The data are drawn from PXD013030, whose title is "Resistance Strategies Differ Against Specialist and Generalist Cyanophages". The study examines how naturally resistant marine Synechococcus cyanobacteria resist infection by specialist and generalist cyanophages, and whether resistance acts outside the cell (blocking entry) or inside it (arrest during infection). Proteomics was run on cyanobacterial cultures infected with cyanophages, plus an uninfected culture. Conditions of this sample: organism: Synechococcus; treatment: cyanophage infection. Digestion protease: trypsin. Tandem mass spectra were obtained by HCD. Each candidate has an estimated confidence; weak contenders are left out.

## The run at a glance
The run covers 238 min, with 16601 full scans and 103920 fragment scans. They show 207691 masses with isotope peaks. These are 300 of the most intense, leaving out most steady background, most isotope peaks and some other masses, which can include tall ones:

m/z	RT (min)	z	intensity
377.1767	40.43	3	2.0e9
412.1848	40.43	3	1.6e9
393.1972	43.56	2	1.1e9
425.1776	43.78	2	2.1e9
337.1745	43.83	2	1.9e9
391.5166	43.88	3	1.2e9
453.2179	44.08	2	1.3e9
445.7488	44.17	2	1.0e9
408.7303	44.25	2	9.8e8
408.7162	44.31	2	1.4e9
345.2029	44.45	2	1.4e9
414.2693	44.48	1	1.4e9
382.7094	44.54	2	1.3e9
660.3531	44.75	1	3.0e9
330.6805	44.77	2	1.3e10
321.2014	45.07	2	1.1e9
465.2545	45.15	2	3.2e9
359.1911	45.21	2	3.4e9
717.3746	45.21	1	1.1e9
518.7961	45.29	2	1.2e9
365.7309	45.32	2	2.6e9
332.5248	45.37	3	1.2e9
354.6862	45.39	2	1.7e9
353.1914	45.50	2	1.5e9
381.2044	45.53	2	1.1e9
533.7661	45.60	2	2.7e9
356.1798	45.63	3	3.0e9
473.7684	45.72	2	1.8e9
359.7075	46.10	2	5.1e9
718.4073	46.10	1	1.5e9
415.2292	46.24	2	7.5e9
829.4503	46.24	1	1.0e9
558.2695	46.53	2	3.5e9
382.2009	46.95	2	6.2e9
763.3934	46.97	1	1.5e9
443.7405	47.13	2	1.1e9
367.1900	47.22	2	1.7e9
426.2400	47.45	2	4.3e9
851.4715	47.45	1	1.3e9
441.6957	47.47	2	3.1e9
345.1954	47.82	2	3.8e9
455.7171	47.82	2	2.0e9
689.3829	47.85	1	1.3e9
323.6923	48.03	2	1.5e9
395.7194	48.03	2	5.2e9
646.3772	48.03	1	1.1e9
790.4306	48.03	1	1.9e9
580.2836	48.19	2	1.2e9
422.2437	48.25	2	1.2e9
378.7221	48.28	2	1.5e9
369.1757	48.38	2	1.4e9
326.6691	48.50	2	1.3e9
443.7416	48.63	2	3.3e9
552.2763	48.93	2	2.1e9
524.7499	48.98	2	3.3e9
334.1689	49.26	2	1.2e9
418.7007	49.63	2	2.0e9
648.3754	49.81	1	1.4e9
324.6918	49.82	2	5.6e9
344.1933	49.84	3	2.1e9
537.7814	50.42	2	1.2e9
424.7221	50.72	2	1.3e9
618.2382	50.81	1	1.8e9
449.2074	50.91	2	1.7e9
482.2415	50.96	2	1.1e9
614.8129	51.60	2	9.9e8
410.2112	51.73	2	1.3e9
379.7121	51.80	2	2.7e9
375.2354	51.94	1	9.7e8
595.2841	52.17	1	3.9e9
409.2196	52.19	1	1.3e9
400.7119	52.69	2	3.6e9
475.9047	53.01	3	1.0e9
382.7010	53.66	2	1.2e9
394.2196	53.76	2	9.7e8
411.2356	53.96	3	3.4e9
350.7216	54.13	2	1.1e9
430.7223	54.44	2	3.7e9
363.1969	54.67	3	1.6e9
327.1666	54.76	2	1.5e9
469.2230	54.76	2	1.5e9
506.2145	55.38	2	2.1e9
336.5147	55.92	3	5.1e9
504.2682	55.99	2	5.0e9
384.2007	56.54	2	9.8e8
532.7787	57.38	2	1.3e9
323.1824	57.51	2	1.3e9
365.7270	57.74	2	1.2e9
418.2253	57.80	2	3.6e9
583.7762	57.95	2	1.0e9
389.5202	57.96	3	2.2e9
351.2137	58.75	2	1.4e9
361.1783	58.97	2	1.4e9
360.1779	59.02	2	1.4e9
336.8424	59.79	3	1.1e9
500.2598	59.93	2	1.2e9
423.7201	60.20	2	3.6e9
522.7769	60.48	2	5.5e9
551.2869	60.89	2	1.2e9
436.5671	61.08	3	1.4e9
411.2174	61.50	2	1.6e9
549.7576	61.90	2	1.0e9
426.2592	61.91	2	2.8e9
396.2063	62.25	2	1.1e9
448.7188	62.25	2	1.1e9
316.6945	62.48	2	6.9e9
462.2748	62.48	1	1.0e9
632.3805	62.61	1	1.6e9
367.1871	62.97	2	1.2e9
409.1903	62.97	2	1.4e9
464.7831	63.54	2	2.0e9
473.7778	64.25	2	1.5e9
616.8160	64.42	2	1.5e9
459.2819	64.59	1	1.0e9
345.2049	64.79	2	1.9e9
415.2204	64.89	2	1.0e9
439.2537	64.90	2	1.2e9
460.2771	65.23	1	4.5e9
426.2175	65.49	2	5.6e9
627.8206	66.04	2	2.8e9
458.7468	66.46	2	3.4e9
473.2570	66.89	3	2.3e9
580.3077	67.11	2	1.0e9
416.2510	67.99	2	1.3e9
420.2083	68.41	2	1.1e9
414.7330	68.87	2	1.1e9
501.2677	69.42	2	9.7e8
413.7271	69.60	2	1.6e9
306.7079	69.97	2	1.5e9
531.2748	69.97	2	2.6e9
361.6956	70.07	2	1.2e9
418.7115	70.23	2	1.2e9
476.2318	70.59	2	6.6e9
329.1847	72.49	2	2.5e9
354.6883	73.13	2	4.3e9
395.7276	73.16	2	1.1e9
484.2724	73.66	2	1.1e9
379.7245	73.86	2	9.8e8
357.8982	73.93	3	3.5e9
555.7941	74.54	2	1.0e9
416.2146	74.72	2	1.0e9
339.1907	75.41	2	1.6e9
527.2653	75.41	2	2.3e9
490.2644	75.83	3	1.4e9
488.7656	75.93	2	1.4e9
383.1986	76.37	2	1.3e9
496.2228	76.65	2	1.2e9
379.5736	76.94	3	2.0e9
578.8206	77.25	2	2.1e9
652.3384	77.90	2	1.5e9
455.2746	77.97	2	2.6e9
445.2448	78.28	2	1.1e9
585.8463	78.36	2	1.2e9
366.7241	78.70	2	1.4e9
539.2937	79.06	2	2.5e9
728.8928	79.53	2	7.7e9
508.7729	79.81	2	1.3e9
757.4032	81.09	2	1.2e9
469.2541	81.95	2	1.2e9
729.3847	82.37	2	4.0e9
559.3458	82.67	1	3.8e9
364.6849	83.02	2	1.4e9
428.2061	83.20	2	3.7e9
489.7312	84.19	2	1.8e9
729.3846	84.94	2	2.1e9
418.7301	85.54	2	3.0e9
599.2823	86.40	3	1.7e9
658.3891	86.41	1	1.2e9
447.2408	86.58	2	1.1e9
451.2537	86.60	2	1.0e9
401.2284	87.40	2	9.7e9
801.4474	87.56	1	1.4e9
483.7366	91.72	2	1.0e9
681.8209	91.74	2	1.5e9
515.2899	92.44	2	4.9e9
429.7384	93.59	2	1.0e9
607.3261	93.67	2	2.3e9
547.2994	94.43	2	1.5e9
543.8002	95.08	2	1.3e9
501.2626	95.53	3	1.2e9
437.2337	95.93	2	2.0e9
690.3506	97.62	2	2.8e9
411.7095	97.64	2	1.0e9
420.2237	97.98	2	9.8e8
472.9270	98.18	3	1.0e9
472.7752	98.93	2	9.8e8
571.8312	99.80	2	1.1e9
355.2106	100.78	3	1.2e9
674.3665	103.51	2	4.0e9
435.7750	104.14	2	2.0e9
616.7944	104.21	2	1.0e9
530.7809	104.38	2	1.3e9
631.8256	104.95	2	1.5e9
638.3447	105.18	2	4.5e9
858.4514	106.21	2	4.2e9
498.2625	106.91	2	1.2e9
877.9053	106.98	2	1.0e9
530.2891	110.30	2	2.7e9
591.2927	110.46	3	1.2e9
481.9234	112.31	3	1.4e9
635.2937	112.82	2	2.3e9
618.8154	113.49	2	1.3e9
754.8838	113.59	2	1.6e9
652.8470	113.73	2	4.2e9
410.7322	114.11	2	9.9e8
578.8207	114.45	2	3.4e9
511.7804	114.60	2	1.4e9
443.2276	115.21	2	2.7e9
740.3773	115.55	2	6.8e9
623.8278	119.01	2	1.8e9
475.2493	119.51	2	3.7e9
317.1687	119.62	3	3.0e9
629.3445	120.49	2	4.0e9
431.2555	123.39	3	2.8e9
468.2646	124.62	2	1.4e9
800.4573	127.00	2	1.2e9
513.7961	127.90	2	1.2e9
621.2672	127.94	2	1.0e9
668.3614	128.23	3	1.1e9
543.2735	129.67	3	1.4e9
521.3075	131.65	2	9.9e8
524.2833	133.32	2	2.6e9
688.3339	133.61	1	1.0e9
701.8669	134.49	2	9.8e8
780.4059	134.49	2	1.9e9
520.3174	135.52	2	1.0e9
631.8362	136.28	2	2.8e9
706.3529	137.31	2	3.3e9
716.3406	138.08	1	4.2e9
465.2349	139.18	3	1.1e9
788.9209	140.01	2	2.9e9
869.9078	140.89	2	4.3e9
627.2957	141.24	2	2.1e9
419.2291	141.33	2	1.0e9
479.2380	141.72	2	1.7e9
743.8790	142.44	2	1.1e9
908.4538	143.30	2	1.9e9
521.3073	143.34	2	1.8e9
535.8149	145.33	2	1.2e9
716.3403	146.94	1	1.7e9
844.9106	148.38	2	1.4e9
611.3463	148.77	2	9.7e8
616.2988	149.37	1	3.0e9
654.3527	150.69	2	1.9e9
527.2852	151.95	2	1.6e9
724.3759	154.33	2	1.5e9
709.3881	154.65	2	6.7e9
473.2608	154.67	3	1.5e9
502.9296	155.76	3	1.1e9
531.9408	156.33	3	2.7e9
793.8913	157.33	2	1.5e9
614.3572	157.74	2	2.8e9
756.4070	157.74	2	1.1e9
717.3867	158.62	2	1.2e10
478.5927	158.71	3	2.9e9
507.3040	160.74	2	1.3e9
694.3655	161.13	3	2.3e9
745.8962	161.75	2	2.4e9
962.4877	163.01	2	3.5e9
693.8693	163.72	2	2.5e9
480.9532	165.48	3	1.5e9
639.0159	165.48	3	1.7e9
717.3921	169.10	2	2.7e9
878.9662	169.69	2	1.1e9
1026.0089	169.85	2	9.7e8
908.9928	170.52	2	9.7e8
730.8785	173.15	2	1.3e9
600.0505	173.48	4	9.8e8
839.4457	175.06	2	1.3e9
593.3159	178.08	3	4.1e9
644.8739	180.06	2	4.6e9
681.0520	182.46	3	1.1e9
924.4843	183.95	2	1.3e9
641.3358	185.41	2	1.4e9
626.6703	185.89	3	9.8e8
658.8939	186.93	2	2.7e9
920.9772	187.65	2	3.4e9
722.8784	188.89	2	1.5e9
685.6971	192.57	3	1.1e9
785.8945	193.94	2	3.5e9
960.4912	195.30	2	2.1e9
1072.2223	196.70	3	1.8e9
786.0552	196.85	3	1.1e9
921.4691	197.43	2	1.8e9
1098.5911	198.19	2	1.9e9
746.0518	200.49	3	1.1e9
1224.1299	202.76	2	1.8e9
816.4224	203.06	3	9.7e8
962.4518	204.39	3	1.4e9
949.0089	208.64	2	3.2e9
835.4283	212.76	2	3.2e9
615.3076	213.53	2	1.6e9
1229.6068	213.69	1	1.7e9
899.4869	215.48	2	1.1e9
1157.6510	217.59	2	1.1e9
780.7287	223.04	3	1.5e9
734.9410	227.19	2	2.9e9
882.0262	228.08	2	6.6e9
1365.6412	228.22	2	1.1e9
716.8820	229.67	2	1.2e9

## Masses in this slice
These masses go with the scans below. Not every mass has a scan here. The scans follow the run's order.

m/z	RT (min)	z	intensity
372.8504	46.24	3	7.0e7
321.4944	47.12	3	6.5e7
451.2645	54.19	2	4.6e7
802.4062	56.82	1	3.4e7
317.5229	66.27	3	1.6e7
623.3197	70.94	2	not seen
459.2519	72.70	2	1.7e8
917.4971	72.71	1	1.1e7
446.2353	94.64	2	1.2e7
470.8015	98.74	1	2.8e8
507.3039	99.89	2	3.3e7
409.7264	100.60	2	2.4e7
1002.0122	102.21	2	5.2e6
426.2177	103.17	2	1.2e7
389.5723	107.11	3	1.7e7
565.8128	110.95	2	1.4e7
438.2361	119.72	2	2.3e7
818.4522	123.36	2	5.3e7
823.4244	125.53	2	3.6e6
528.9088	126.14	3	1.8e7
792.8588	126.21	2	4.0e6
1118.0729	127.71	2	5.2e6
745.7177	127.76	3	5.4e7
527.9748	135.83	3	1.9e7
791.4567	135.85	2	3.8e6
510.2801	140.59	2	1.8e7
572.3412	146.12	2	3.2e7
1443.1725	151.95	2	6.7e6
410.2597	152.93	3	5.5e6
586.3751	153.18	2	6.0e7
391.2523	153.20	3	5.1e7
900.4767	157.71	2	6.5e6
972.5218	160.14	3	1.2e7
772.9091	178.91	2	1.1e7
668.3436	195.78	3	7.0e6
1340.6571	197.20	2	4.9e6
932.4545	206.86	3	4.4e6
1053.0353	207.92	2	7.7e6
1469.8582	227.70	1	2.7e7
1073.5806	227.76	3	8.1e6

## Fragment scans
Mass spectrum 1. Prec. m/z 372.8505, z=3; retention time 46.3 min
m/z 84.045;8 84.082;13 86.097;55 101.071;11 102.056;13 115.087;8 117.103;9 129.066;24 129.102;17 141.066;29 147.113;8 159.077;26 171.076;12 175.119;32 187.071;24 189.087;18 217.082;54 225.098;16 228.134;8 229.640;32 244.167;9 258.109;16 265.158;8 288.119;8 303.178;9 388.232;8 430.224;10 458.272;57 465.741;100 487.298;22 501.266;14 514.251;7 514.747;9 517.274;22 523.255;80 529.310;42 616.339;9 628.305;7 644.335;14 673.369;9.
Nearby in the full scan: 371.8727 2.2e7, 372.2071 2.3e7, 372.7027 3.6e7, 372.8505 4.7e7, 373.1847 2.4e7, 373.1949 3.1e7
Fragment ions: y1 at 175.12, y7^2+ at 430.22, y8^2+ at 465.74, y9^2+ at 523.26, b2 at 187.07, b3 at 258.11, b6 at 628.31, y9-H2O^2+ at 514.25, y9-NH3^2+ at 514.75, a2 at 159.08, Imm-Q-NH3 at 84.05, Imm-Q at 101.07
Assignment: ADADRVDQAR
Estimated probability: 98%
Likely interfering peptide: TDAPVSR, 2+, precursor 373.20. Ions: b2 at 217.08, b3 at 288.12, y4 at 458.27, y5 at 529.31, y6 at 644.34

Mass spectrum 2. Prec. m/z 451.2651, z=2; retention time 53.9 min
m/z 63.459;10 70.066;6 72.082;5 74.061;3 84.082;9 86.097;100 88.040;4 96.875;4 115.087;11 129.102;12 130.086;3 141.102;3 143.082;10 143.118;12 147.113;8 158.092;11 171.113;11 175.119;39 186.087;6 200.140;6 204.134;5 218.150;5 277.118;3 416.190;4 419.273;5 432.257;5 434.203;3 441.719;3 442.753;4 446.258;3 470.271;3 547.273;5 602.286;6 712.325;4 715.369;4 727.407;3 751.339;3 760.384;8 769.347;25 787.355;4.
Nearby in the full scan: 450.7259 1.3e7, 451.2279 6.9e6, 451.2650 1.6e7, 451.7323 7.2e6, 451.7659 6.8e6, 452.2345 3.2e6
Fragment ions: y1 at 175.12, b6 at 727.41, y1-NH3 at 158.09, precursor-NH3^2+ at 442.75, Imm-L/I at 86.10
Assignment: SRQELLR
Estimated probability: 30%
Close rivals: another sequence or form [70%]

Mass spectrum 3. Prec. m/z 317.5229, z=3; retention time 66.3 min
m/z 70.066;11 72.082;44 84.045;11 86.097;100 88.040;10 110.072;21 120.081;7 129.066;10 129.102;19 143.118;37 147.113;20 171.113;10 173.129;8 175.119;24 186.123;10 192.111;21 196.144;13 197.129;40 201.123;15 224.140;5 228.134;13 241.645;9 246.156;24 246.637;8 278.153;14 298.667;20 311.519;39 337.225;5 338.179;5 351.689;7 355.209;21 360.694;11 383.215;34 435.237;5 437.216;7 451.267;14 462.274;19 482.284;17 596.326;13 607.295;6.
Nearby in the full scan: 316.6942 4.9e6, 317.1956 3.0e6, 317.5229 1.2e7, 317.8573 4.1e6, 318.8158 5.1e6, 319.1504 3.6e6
Fragment ions: y1 at 175.12, y2 at 246.16, y3 at 383.22, y3^2+ at 192.11, y4 at 482.28, y4^2+ at 241.65, y5 at 596.33, y5^2+ at 298.67, y6^2+ at 355.21, b2-H2O at 224.14, b3-H2O at 337.23, b4-H2O at 451.27, precursor-H2O^3+ at 311.52, internal LN at 228.13, Imm-V at 72.08, Imm-Q-NH3 at 84.05, Imm-L/I at 86.10, Imm-H at 110.07
Assignment: QILNVHAR
Estimated probability: 99%

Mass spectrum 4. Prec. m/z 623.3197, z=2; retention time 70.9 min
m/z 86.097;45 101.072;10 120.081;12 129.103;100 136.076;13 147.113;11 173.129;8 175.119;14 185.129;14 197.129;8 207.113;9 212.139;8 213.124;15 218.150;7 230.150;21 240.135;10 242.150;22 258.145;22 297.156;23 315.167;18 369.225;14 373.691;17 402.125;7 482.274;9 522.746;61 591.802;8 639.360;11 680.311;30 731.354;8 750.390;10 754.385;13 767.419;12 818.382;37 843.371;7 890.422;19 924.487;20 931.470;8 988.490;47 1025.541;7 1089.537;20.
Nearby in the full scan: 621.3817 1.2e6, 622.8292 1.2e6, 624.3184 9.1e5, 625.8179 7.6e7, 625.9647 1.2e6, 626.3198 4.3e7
Fragment ions: y1 at 175.12, y3 at 369.23, y6 at 731.35, y7 at 818.38, y8 at 931.47, y9 at 988.49, y10 at 1089.54, b2 at 258.15, b3 at 315.17, y7-CH4SO at 754.39, y9-CH4SO at 924.49, y10-CH4SO at 1025.54, b2-H2O at 240.14, b3-H2O at 297.16, a1 at 129.10, a2 at 230.15, Imm-L/I at 86.10
Assignment: [+57.0215]-VTGISTM[+15.9949]NPPR
Estimated probability: 80%
Close rivals: another sequence or form [20%]

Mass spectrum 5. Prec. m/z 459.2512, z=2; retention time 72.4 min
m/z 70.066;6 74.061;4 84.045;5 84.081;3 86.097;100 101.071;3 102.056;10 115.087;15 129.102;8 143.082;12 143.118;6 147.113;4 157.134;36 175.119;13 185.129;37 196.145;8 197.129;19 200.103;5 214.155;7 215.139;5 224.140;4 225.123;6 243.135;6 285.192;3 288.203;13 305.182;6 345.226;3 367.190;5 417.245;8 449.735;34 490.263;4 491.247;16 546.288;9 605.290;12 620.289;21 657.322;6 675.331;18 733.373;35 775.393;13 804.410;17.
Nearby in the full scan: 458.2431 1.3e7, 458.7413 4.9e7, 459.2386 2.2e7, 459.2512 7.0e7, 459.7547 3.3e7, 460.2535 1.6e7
Fragment ions: y1 at 147.11, y3 at 305.18, y5 at 491.25, y6 at 620.29, y7 at 733.37, y7^2+ at 367.19, y8 at 804.41, b2 at 185.13, y1-H2O at 129.10, a2 at 157.13, internal LE-CO at 215.14, internal LE-H2O at 225.12, internal LE at 243.14, Imm-E-H2O at 84.05, Imm-K-NH3 at 84.08, Imm-L/I at 86.10, Imm-E at 102.06
Assignment: LALEADSAK
Estimated probability: 99%

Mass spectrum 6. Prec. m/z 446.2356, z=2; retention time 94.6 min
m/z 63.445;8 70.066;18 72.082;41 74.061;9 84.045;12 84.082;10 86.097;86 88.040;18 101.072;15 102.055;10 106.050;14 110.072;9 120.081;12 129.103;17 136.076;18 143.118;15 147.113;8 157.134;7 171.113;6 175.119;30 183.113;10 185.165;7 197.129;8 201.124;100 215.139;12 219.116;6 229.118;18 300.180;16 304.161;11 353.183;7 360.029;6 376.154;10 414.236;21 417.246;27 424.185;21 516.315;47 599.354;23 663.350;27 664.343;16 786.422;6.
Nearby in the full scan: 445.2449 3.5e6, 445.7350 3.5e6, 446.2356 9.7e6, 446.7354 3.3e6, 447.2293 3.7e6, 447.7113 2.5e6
Fragment ions: y1 at 175.12, y2 at 304.16, y3 at 417.25, y4 at 516.32, y5 at 663.35, b2 at 229.12, b3 at 376.15, y5-CH4SO at 599.35, a1 at 88.04, a2 at 201.12, precursor-CH4SO^2+ at 414.24, Imm-V at 72.08, Imm-E-H2O at 84.05, Imm-L/I at 86.10, Imm-E at 102.06
Assignment: DLM[+15.9949]VIER
Estimated probability: 98%

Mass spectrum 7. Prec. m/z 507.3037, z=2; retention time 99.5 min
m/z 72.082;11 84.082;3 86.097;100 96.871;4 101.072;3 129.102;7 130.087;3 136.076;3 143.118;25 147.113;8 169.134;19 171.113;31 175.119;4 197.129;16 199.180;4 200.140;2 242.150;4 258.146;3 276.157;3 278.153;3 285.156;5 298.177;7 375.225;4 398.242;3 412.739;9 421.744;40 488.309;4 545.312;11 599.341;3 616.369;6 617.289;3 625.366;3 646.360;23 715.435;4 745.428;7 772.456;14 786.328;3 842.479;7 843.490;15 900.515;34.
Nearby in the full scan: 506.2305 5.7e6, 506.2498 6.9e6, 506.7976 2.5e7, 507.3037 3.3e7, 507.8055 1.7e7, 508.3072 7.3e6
Fragment ions: y1 at 147.11, y2 at 276.16, y3 at 375.23, y4 at 488.31, y5 at 616.37, y6 at 715.44, y7 at 772.46, y8 at 843.49, y9 at 900.52, b2 at 171.11, b3 at 242.15, b5 at 398.24, y1-H2O at 129.10, y1-NH3 at 130.09, y2-H2O at 258.15, y5-NH3 at 599.34, a2 at 143.12, internal GVQ at 285.16, Imm-V at 72.08, Imm-K-NH3 at 84.08, Imm-L/I at 86.10, Imm-Q at 101.07
Assignment: IGAGVQLVEK
Estimated probability: 99%
Likely interfering peptide: AVPVTPAVMK, 2+, precursor 506.80. Ions: y2 at 278.15, y5 at 545.31, y6 at 646.36, y7 at 745.43, y8 at 842.48

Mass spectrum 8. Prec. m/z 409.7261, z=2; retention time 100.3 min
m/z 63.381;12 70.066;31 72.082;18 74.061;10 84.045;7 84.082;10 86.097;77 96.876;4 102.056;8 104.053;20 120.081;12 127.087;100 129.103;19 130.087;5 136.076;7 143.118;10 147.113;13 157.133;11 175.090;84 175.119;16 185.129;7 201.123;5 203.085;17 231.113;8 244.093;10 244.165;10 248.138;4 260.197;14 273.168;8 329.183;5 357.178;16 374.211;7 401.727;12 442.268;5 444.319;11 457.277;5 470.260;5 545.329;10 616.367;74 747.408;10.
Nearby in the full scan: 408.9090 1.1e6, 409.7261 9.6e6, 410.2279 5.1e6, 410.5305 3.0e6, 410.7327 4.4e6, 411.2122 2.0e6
Fragment ions: y1 at 147.11, y2 at 260.20, y4 at 444.32, y6 at 616.37, y7 at 747.41, y7^2+ at 374.21, b2 at 203.09, y1-H2O at 129.10, y1-NH3 at 130.09, a2 at 175.09, internal AL-CO at 157.13, internal AL at 185.13, internal GDA at 244.09, internal GDAL at 357.18, Imm-K-NH3 at 84.08, Imm-L/I at 86.10, Imm-M at 104.05
Assignment: AMGDALLK
Estimated probability: 99%

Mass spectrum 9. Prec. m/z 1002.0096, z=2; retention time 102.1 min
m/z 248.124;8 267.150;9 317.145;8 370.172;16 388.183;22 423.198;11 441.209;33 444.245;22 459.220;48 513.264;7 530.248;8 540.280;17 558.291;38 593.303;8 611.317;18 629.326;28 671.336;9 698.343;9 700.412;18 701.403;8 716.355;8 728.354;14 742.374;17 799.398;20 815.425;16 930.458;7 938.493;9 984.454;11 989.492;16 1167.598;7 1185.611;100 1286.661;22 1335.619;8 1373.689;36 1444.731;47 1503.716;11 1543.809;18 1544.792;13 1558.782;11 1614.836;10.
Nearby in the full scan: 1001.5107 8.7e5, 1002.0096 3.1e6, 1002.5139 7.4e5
Fragment ions: y3 at 248.12, y5 at 444.25, y9 at 815.43, y11 at 989.49, y13 at 1185.61, y13^2+ at 593.30, y14 at 1286.66, y15 at 1373.69, y16 at 1444.73, y17 at 1543.81, y18 at 1614.84, b4 at 317.15, b5 at 388.18, b6 at 459.22, b7 at 558.29, b8 at 629.33, b9 at 716.36, b18 at 1558.78, y13-H2O at 1167.60, b5-H2O at 370.17, b6-H2O at 441.21, b7-H2O at 540.28, b8-H2O at 611.32, b9-H2O at 698.34, b10-H2O at 799.40
Assignment: SSAAAAVASTPVSSN[+0.9840]GKAPVTAG at M+1
Estimated probability: 90%

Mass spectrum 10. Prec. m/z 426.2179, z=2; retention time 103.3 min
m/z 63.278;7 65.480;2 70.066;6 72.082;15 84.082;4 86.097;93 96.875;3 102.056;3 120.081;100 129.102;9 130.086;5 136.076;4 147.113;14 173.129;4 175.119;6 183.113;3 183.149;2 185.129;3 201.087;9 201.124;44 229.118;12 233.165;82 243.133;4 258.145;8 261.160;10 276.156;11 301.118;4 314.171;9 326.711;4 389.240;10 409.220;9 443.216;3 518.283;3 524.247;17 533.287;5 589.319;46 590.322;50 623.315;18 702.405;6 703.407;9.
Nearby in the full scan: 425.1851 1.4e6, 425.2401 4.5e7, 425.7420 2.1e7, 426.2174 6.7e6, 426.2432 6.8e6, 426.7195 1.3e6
Fragment ions: y1 at 175.12, y3 at 409.22, y4 at 524.25, y5 at 623.32, b2 at 229.12, b4 at 443.22, a2 at 201.12, Imm-V at 72.08, Imm-L/I at 86.10, Imm-Y at 136.08
Assignment: DLVDAYR
Estimated probability: 95%
Likely interfering peptide: FIAELEK, 2+, precursor 425.24. Ions: y1 at 147.11, b2 at 261.16, y2 at 276.16, y3 at 389.24, y4 at 518.28, y5 at 589.32, y6 at 702.41

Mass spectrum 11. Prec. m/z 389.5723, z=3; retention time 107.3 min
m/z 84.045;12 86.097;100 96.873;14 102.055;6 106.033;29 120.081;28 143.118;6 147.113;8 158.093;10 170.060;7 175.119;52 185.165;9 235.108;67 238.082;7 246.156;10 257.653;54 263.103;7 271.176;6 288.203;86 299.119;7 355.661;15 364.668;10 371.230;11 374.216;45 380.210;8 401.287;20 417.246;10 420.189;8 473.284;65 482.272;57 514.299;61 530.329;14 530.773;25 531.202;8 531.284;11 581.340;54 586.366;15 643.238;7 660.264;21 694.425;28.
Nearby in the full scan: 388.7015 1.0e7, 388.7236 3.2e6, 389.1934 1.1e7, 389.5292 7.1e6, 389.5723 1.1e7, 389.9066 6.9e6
Fragment ions: y1 at 175.12, y2 at 246.16, y3 at 374.22, y4 at 473.28, y5 at 586.37, b4 at 482.27, b5 at 581.34, b6 at 694.43, y1-NH3 at 158.09, Imm-Q-NH3 at 84.05, Imm-L/I at 86.10
Assignment: RPIDVLVQAR
Estimated probability: 99%

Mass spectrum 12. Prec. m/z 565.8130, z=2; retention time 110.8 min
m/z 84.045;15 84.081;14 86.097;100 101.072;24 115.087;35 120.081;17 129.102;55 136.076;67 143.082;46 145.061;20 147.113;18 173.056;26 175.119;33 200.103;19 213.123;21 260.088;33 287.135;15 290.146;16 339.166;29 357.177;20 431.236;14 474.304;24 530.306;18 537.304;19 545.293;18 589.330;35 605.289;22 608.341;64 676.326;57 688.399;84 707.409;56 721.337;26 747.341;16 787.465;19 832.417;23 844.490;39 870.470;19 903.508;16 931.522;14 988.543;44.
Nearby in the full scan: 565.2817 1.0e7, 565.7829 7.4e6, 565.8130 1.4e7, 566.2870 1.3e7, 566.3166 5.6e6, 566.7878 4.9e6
Fragment ions: y1 at 175.12, y4 at 474.30, y5 at 589.33, y6 at 688.40, y7 at 787.47, y8 at 844.49, y9 at 931.52, y10 at 988.54, b2 at 143.08, b3 at 200.10, b4 at 287.14, a2 at 115.09, internal GS at 145.06, Imm-L/I at 86.10
Assignment: AAGSGVVDLSVR
Estimated probability: 99%
Likely interfering peptide: DGSYVAYNLK, 2+, precursor 565.28. Ions: y1 at 147.11, b2 at 173.06, b3 at 260.09, y4 at 537.30, y5 at 608.34, y6 at 707.41, y7 at 870.47

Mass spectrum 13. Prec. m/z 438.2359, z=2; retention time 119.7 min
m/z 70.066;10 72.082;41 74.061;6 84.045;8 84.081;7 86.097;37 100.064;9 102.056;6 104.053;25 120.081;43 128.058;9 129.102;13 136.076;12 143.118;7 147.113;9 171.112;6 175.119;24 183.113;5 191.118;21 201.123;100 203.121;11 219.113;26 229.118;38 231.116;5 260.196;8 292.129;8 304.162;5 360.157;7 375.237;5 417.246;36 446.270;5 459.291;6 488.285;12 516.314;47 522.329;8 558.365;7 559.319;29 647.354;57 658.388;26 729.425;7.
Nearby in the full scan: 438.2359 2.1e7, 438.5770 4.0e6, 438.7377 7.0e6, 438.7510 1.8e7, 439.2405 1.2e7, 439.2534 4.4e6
Relative to scan 6, this peptide measures about 16.00 Da lighter. Shared peaks include that scan's b2, y1, y2, y3 and y4. Moved by the same mass: that scan's b3 to 360.16, y5 to 647.35.
Fragment ions: y1 at 175.12, y2 at 304.16, y3 at 417.25, y4 at 516.31, y5 at 647.35, b2 at 229.12, b3 at 360.16, a2 at 201.12, internal MV-CO at 203.12, internal MV at 231.12, Imm-V at 72.08, Imm-E-H2O at 84.05, Imm-L/I at 86.10, Imm-E at 102.06, Imm-M at 104.05
Assignment: DLMVIER
Estimated probability: 98%
Likely interfering peptide: FAVAALER, 2+, precursor 438.75. Ions: b2 at 219.11, y4 at 488.29, y5 at 559.32, y6 at 658.39, y7 at 729.43

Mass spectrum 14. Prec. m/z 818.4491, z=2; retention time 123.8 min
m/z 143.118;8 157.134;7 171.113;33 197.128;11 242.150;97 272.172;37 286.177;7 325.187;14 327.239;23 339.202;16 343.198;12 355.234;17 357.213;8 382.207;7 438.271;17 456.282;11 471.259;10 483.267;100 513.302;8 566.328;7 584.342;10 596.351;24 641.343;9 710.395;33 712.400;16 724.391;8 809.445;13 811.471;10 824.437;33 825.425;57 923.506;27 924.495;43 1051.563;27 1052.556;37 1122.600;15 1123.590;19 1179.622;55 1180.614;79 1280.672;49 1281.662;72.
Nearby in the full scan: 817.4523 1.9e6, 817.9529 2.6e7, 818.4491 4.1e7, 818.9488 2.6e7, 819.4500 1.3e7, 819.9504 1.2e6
Fragment ions: y2 at 272.17, y4 at 483.27, y5 at 596.35, y6 at 710.40, y7 at 825.43, y8 at 924.50, y9 at 1052.56, y10 at 1123.59, y11 at 1180.61, y12 at 1281.66, b2 at 171.11, b3 at 242.15, b4 at 355.23, b5 at 456.28, b6 at 513.30, b7 at 584.34, b8 at 712.40, b9 at 811.47, y14-H2O^2+ at 724.39, b5-H2O at 438.27, b7-H2O at 566.33, a2 at 143.12, a4 at 327.24, precursor-H2O^2+ at 809.45, internal ALT at 286.18, internal NLP at 325.19, internal ALTG at 343.20, internal AALT at 357.21
Assignment: VAALTGAQVN[+0.9840]NLPNPR
Estimated probability: 85%
Close rivals: VAALTGAQVNNLPNPR at M+1 [5%]; VAALTGAQVNN[+0.9840]LPNPR [5%]

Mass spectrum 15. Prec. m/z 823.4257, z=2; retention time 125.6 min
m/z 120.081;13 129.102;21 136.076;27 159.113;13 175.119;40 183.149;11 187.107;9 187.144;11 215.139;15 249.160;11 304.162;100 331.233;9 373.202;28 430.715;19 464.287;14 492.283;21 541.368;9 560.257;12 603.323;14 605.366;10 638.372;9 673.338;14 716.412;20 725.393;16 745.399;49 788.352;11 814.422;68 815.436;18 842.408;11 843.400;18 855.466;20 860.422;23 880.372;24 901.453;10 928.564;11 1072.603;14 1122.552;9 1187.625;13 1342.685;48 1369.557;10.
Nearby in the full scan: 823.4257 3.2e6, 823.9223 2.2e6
Fragment ions: y1 at 175.12, y2 at 304.16, y6 at 745.40, y7 at 860.42, y7^2+ at 430.72, b5 at 560.26, b6 at 673.34, b8 at 901.45, b12 at 1342.69, y7-H2O at 842.41, y7-NH3 at 843.40, precursor-H2O^2+ at 814.42
Assignment: ETSELLIN[+0.9840]GIRDER
Estimated probability: 85%
Close rivals: another sequence or form [15%]

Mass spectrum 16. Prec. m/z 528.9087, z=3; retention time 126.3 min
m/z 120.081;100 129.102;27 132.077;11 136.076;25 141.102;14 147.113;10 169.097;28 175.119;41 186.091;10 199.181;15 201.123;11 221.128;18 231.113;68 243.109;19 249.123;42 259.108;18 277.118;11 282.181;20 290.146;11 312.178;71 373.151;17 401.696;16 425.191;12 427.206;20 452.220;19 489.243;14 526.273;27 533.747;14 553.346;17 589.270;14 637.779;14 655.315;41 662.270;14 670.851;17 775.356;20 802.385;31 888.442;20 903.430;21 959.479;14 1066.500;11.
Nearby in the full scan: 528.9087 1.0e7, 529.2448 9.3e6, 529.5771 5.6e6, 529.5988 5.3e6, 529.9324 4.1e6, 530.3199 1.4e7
Fragment ions: y1 at 175.12, y2 at 312.18, y3 at 427.21, y4 at 526.27, y5 at 655.32, y6 at 802.39, y6^2+ at 401.70, y7 at 903.43, y7^2+ at 452.22, y8 at 1066.50, y8^2+ at 533.75, b2 at 277.12, y9-NH3^2+ at 589.27, b2-H2O at 259.11, b3-H2O at 373.15, a2 at 249.12, internal NQ at 243.11, Imm-F at 120.08, Imm-Y at 136.08
Assignment: EFNQYTFEVDHR
Estimated probability: 99%

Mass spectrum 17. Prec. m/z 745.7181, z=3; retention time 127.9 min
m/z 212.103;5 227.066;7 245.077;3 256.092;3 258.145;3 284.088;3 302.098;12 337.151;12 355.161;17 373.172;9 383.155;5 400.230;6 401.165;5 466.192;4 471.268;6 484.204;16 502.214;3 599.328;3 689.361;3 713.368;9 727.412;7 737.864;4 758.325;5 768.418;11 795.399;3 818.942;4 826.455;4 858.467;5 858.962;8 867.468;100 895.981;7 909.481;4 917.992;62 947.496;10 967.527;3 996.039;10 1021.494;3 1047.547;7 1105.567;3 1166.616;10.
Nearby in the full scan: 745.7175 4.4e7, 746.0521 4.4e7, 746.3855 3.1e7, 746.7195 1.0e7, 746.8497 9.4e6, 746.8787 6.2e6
Fragment ions: y3 at 400.23, y4 at 471.27, y5 at 599.33, y6 at 713.37, y7 at 826.46, y13^2+ at 768.42, y14^2+ at 818.94, y15^2+ at 867.47, y16^2+ at 917.99, y17^2+ at 967.53, y18^2+ at 996.04, b2 at 245.08, b3 at 302.10, b4 at 401.17, b5 at 502.21, y15-H2O^2+ at 858.47, y15-NH3^2+ at 858.96, y16-NH3^2+ at 909.48, b2-H2O at 227.07, b3-H2O at 284.09, b4-H2O at 383.16, b5-H2O at 484.20, a4 at 373.17, internal GVT at 258.15
Assignment: EDGVTPTPVREDILNQAPQR
Estimated probability: 99%

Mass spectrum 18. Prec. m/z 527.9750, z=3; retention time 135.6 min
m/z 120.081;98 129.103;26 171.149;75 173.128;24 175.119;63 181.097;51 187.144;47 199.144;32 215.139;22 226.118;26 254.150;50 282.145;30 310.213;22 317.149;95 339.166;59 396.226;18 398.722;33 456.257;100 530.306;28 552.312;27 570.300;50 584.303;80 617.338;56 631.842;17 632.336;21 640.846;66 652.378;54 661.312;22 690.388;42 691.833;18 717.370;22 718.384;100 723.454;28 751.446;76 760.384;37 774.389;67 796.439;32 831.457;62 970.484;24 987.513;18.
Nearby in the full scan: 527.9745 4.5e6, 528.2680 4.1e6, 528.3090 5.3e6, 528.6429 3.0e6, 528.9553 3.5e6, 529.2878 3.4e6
Fragment ions: y1 at 175.12, y4 at 530.31, y5 at 617.34, y6 at 718.38, b6 at 652.38, b7 at 751.45, a7 at 723.45
Assignment: LRIPN[+0.9840]GVLTSNQIR
Estimated probability: 65%
Close rivals: another sequence or form [35%]

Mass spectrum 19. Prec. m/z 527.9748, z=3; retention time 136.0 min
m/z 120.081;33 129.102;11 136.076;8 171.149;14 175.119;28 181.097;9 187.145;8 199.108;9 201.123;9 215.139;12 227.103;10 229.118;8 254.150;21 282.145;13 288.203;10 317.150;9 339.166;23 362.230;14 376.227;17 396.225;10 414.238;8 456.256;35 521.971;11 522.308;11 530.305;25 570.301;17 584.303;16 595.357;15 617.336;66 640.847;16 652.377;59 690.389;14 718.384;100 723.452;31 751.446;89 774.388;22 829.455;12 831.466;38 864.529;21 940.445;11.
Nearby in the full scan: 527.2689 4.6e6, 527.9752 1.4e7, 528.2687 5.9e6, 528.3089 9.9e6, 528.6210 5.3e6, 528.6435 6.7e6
Fragment ions: y1 at 175.12, y2 at 288.20, y4 at 530.31, y5 at 617.34, y6 at 718.38, y7 at 831.47, b5 at 595.36, b6 at 652.38, b7 at 751.45, b7^2+ at 376.23, b8 at 864.53, a7 at 723.45, precursor-H2O^3+ at 521.97, internal LT-CO at 187.15, internal LT at 215.14, precursor-H2O^3+ isotope at 522.31
Assignment: LRIPN[+0.9840]GVLTSNQIR
Estimated probability: 85%
Close rivals: another sequence or form [15%]

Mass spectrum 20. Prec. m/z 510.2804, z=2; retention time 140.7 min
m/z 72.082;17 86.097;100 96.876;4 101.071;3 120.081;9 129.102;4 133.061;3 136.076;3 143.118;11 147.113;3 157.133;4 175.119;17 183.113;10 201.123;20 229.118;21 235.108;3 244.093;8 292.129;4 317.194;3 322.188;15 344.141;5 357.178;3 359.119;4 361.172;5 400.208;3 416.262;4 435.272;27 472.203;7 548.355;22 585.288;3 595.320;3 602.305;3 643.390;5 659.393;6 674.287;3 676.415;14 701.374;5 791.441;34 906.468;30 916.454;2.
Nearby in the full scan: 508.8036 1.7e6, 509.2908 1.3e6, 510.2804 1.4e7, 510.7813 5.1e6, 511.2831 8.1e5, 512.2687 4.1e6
Fragment ions: y1 at 175.12, y2 at 322.19, y3 at 435.27, y4 at 548.36, y5 at 676.42, y6 at 791.44, y7 at 906.47, b2 at 229.12, b3 at 344.14, b4 at 472.20, b5 at 585.29, y5-NH3 at 659.39, a2 at 201.12, internal DQ at 244.09, internal DQI at 357.18, internal DDQ at 359.12, Imm-L/I at 86.10, Imm-Q at 101.07, Imm-F at 120.08
Assignment: LDDQIIFR
Estimated probability: 99%

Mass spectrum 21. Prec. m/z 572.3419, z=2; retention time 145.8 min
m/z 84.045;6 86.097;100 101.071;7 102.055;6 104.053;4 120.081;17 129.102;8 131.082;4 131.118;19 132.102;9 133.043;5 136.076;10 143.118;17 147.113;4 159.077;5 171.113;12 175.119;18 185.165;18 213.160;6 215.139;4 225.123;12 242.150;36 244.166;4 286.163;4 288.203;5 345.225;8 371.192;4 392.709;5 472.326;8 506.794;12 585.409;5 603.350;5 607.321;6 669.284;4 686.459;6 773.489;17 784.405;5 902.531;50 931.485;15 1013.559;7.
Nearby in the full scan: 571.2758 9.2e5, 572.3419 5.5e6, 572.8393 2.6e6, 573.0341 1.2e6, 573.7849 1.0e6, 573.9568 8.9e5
Fragment ions: y1 at 175.12, y2 at 288.20, y4 at 472.33, y5 at 585.41, y6 at 686.46, y7 at 773.49, y8 at 902.53, b2 at 242.15, b3 at 371.19, y9-NH3 at 1013.56, y9-H2O^2+ at 506.79, b2-NH3 at 225.12, internal TL at 215.14, Imm-E-H2O at 84.05, Imm-L/I at 86.10, Imm-Q at 101.07, Imm-E at 102.06
Assignment: LQESTLALLR
Estimated probability: 99%

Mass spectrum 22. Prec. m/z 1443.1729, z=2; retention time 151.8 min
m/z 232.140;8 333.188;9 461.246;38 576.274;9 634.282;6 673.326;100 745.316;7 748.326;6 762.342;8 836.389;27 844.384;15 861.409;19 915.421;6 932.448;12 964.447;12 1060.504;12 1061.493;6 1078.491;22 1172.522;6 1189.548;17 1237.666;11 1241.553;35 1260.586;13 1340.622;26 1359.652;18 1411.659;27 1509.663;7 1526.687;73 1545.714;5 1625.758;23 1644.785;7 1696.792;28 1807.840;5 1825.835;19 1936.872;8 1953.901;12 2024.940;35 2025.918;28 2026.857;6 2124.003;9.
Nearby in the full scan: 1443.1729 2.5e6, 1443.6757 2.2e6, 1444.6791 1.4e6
Fragment ions: no assignments
Assignment: no confident match

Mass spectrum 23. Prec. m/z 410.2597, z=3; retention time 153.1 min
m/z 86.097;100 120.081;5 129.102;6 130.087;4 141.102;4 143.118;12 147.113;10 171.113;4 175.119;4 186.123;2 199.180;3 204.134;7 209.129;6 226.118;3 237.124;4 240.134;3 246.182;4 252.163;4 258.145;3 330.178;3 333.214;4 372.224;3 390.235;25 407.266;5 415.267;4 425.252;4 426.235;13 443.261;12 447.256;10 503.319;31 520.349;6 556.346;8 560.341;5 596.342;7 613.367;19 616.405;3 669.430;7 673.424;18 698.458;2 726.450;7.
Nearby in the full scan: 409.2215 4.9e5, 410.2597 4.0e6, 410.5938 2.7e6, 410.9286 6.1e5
Fragment ions: y1 at 147.11, y2 at 246.18, y3 at 333.21, y4 at 390.24, y5 at 503.32, y5^2+ at 252.16, y6 at 616.41, y7 at 673.42, b1 at 186.12, b3 at 330.18, b4 at 443.26, b5 at 556.35, b6 at 613.37, b7 at 726.45, y1-H2O at 129.10, y1-NH3 at 130.09, y4-H2O at 372.22, b2-NH3 at 226.12, b4-H2O at 425.25, b4-NH3 at 426.24, b6-NH3 at 596.34, a4 at 415.27, a7 at 698.46, internal LG-CO at 143.12, internal LG at 171.11, internal GSL-H2O at 240.13, internal GSL at 258.15, Imm-L/I at 86.10
Assignment: [+57.0215]-KGSLLGIIGSVK
Estimated probability: 65%
Close rivals: K[+57.0215]GSLLGIIGSVK [5%]; another sequence or form [30%]
The peaks do not settle the modification site.

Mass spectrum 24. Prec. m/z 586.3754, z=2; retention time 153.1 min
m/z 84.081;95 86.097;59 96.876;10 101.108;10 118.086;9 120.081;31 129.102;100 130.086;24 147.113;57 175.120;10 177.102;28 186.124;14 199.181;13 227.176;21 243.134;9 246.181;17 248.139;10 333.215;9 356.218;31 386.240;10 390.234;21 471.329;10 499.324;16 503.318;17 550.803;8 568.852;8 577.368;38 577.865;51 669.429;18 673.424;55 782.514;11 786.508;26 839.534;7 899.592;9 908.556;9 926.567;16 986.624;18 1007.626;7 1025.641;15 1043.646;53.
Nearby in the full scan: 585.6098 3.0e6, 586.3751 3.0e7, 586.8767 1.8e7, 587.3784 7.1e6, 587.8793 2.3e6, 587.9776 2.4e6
Fragment ions: y1 at 147.11, y2 at 246.18, y3 at 333.22, y4 at 390.23, y5 at 503.32, y7 at 673.42, y8 at 786.51, y9 at 899.59, y10 at 986.62, y11 at 1043.65, b2 at 186.12, b4 at 386.24, b5 at 499.32, b7 at 669.43, b8 at 782.51, b9 at 839.53, b10 at 926.57, b11 at 1025.64, y1-H2O at 129.10, y1-NH3 at 130.09, b10-H2O at 908.56, b11-H2O at 1007.63, a1 at 101.11, a5 at 471.33, precursor-H2O^2+ at 577.37, precursor-NH3^2+ at 577.87, internal LL-CO at 199.18, internal LL at 227.18, Imm-K-NH3 at 84.08, Imm-L/I at 86.10
Assignment: KGSLLGIIGSVK
Estimated probability: 99%

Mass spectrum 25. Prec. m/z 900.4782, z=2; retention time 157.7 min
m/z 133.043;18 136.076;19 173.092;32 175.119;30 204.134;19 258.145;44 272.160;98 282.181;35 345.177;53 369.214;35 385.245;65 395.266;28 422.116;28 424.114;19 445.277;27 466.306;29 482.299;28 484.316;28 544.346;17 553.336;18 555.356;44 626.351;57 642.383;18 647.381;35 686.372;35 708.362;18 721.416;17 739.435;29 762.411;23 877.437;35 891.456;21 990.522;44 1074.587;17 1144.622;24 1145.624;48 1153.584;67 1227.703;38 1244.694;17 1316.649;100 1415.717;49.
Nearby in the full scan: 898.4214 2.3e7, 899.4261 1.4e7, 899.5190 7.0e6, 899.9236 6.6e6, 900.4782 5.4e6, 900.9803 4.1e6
Fragment ions: y1 at 175.12, y7 at 762.41, y8 at 877.44, y9 at 990.52, y11 at 1316.65, y12 at 1415.72, y12^2+ at 708.36, b2 at 173.09, b3 at 272.16, b4 at 385.25, b5 at 484.32, b6 at 647.38, b10 at 1153.58, b5-H2O at 466.31, internal SAV at 258.15, internal SAVS at 345.18, Imm-Y at 136.08
Assignment: TAVIVYYLDDSAVSKR
Estimated probability: 99%

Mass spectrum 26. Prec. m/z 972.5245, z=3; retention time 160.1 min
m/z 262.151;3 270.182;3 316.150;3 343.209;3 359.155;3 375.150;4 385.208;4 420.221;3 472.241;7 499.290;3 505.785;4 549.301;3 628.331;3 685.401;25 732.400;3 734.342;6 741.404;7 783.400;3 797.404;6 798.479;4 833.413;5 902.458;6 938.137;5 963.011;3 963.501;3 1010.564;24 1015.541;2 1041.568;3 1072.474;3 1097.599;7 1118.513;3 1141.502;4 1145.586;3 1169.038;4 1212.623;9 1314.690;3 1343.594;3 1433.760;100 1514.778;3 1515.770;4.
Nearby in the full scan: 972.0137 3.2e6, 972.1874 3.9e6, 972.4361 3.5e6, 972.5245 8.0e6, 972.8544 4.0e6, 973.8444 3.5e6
Fragment ions: no assignments
Assignment: none found

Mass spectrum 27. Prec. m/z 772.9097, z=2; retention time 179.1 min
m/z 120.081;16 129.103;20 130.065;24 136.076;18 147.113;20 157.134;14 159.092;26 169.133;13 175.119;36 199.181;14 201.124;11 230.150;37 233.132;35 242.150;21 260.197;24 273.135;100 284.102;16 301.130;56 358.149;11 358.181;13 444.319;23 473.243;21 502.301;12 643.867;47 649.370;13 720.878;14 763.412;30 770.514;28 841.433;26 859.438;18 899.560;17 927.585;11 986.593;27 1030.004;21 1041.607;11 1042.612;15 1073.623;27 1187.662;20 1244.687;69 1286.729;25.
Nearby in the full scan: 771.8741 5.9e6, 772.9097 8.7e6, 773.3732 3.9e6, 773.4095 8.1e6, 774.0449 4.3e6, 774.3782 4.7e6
Fragment ions: y1 at 147.11, y2 at 260.20, y4 at 444.32, y8 at 770.51, y9 at 899.56, y10 at 986.59, y11 at 1073.62, y12 at 1187.66, y13 at 1244.69, b2 at 301.13, b3 at 358.15, y1-H2O at 129.10, b2-NH3 at 284.10, a2 at 273.14, Imm-W at 159.09
Assignment: NWGNSSEGGLVAILK
Estimated probability: 99%

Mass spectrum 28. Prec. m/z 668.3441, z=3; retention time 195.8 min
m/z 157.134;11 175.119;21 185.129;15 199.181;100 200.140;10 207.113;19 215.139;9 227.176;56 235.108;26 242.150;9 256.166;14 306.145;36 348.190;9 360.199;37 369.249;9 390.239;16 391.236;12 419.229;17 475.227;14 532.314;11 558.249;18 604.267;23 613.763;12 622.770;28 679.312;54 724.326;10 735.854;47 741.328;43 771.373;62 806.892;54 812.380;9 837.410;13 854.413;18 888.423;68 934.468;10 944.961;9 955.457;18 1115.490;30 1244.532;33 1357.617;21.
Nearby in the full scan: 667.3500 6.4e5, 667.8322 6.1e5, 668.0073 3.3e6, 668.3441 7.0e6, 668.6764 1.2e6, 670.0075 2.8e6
Fragment ions: y1 at 175.12, y3 at 360.20, y4 at 475.23, y5 at 604.27, y6 at 741.33, y7 at 854.41, y8 at 955.46, y9 at 1115.49, y9^2+ at 558.25, y10 at 1244.53, y10^2+ at 622.77, y11 at 1357.62, y11^2+ at 679.31, y12^2+ at 735.85, y13^2+ at 771.37, y14^2+ at 806.89, y15^2+ at 888.42, y16^2+ at 944.96, b2 at 227.18, b3 at 390.24, b5 at 532.31, y10-H2O^2+ at 613.76, a2 at 199.18, internal AL-CO at 157.13, internal AL at 185.13, internal YA-CO at 207.11, internal TL at 215.14, internal YA at 235.11, internal AAL at 256.17, internal YAA at 306.15, internal LYA at 348.19, internal AALL at 369.25, internal LYAA at 419.23
Assignment: LLYAALLEC[+57.0215]TLHEDGQR at M+1
Estimated probability: 99%

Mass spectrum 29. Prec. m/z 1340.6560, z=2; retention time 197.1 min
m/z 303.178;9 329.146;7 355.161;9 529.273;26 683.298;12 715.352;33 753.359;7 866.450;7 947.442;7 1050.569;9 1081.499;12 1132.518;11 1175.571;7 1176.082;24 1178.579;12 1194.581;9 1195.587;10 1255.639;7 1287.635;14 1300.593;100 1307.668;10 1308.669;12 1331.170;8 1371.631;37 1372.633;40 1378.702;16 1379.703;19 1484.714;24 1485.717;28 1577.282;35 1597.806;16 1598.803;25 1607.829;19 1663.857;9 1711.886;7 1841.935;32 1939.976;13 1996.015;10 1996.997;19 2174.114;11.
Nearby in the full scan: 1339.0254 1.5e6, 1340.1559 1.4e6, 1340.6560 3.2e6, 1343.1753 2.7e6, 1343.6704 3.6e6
Fragment ions: y2 at 303.18, y4 at 529.27, y5 at 715.35, y12 at 1300.59, y13 at 1371.63, y14 at 1484.71, y15 at 1597.81, y17 at 1841.94, y23^2+ at 1175.57, b3 at 329.15, b7 at 683.30, b11 at 1081.50, b12 at 1194.58, b13 at 1307.67, b14 at 1378.70, internal EQP at 355.16, y23^2+ isotope at 1176.08, b12 isotope at 1195.59, b13 isotope at 1308.67, y13 isotope at 1372.63, b14 isotope at 1379.70, y14 isotope at 1485.72, y15 isotope at 1598.80
Assignment: AEQPAGEGPMLLLAPAGSTGDWPEQR at M+2
Estimated probability: 90%

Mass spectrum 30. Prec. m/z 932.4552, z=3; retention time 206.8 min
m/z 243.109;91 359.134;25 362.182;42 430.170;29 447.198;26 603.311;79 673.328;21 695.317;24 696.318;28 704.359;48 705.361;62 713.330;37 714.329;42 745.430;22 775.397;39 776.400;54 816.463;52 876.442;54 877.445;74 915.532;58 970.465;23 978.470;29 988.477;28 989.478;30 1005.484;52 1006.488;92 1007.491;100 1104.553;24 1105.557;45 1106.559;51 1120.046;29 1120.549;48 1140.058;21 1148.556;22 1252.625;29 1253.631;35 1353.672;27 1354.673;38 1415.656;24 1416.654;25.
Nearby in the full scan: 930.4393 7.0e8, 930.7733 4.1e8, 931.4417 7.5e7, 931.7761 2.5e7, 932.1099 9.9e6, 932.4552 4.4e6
Fragment ions: y6 at 745.43, y7 at 816.46, y8 at 915.53
Assignment: LDIKN[+0.9840]STEYDQSAEDAVVAELISQR
Estimated probability: 35%
Close rivals: LDIKNSTEYDQ[+0.9840]SAEDAVVAELISQR [10%]; another sequence or form [55%]
The peaks do not settle the modification site.

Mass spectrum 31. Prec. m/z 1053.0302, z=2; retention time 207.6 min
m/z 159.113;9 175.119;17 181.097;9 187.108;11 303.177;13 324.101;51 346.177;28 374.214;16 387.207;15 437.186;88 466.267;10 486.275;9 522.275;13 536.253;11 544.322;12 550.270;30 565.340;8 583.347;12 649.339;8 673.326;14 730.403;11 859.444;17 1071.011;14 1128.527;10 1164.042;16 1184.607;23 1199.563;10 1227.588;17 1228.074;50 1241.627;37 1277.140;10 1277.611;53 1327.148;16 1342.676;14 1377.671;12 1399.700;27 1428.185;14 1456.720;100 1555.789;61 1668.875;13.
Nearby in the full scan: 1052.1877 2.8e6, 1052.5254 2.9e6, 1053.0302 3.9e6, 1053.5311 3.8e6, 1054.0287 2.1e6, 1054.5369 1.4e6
Fragment ions: y1 at 175.12, y3 at 303.18, y4 at 374.21, y6 at 544.32, y7 at 730.40, y8 at 859.44, y11 at 1184.61, y12 at 1241.63, y13 at 1342.68, y14 at 1399.70, y15 at 1456.72, y16 at 1555.79, y17 at 1668.88, b2 at 324.10, b3 at 437.19, b4 at 550.27, b5 at 649.34, a4 at 522.28, internal C[+57.0215]LI at 387.21, internal C[+57.0215]LIV at 486.28
Assignment: YC[+57.0215]LIVGGTGPLDEWGIAGAR
Estimated probability: 99%

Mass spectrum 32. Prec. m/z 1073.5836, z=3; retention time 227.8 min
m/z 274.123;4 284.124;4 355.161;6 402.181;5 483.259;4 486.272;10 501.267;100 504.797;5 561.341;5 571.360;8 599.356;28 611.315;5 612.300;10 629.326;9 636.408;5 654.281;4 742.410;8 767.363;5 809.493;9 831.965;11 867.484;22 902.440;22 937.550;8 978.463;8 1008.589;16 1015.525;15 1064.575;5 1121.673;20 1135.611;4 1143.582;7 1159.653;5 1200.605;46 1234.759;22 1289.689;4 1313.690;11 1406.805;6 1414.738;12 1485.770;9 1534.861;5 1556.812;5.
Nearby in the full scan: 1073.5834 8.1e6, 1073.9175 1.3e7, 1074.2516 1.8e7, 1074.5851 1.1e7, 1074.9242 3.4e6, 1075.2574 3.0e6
Fragment ions: y5 at 501.27, y6 at 629.33, y7 at 742.41, y8 at 902.44, y9 at 1015.53, y10 at 1143.58, y11 at 1200.61, y12 at 1313.69, y13 at 1414.74, y14 at 1485.77, y15 at 1556.81, b5 at 486.27, b6 at 599.36, b8 at 809.49, b9 at 937.55, b10 at 1008.59, b11 at 1121.67, b12 at 1234.76, b14 at 1406.81, b15 at 1534.86, y5-H2O at 483.26, y6-H2O at 611.32, y6-NH3 at 612.30, a6 at 571.36, internal LC[+57.0215] at 274.12, internal PGE at 284.12, internal PGEA at 355.16, internal QLC[+57.0215] at 402.18, internal PIQALL at 636.41
Assignment: LPFAGLPIQALLGDQQAATLGQLC[+57.0215]LQPGEAK
Estimated probability: 98%

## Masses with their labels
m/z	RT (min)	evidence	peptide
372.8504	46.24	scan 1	ADADRVDQAR
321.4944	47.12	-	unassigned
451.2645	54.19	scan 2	SRQELLR (only a guess)
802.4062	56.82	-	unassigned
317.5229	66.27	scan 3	QILNVHAR
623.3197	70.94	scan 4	[+57.0215]-VTGISTM[+15.9949]NPPR (uncertain)
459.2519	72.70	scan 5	LALEADSAK
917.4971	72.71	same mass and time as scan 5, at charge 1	LALEADSAK
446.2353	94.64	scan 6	DLM[+15.9949]VIER
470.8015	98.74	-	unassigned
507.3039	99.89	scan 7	IGAGVQLVEK
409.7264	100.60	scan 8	AMGDALLK
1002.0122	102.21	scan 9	SSAAAAVASTPVSSN[+0.9840]GKAPVTAG at M+1
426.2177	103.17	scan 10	DLVDAYR
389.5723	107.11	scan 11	RPIDVLVQAR
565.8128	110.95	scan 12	AAGSGVVDLSVR
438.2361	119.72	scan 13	DLMVIER
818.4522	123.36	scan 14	VAALTGAQVN[+0.9840]NLPNPR (modification uncertain)
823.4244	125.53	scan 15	ETSELLIN[+0.9840]GIRDER
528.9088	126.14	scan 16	EFNQYTFEVDHR
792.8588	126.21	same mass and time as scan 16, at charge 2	EFNQYTFEVDHR
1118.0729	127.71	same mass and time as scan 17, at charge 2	EDGVTPTPVREDILNQAPQR
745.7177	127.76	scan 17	EDGVTPTPVREDILNQAPQR
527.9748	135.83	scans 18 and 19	LRIPN[+0.9840]GVLTSNQIR
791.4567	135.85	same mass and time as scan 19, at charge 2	LRIPN[+0.9840]GVLTSNQIR
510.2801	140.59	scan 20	LDDQIIFR
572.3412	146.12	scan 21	LQESTLALLR
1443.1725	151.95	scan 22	unassigned
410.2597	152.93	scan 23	[+57.0215]-KGSLLGIIGSVK (uncertain)
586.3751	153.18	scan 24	KGSLLGIIGSVK
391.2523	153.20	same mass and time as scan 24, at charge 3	KGSLLGIIGSVK
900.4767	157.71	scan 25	TAVIVYYLDDSAVSKR
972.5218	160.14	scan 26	unassigned
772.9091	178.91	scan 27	NWGNSSEGGLVAILK
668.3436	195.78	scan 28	LLYAALLEC[+57.0215]TLHEDGQR at M+1
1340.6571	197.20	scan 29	AEQPAGEGPMLLLAPAGSTGDWPEQR at M+2
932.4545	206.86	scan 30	LDIKN[+0.9840]STEYDQSAEDAVVAELISQR (only a guess)
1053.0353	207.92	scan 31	YC[+57.0215]LIVGGTGPLDEWGIAGAR
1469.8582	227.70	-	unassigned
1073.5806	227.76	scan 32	LPFAGLPIQALLGDQQAATLGQLC[+57.0215]LQPGEAK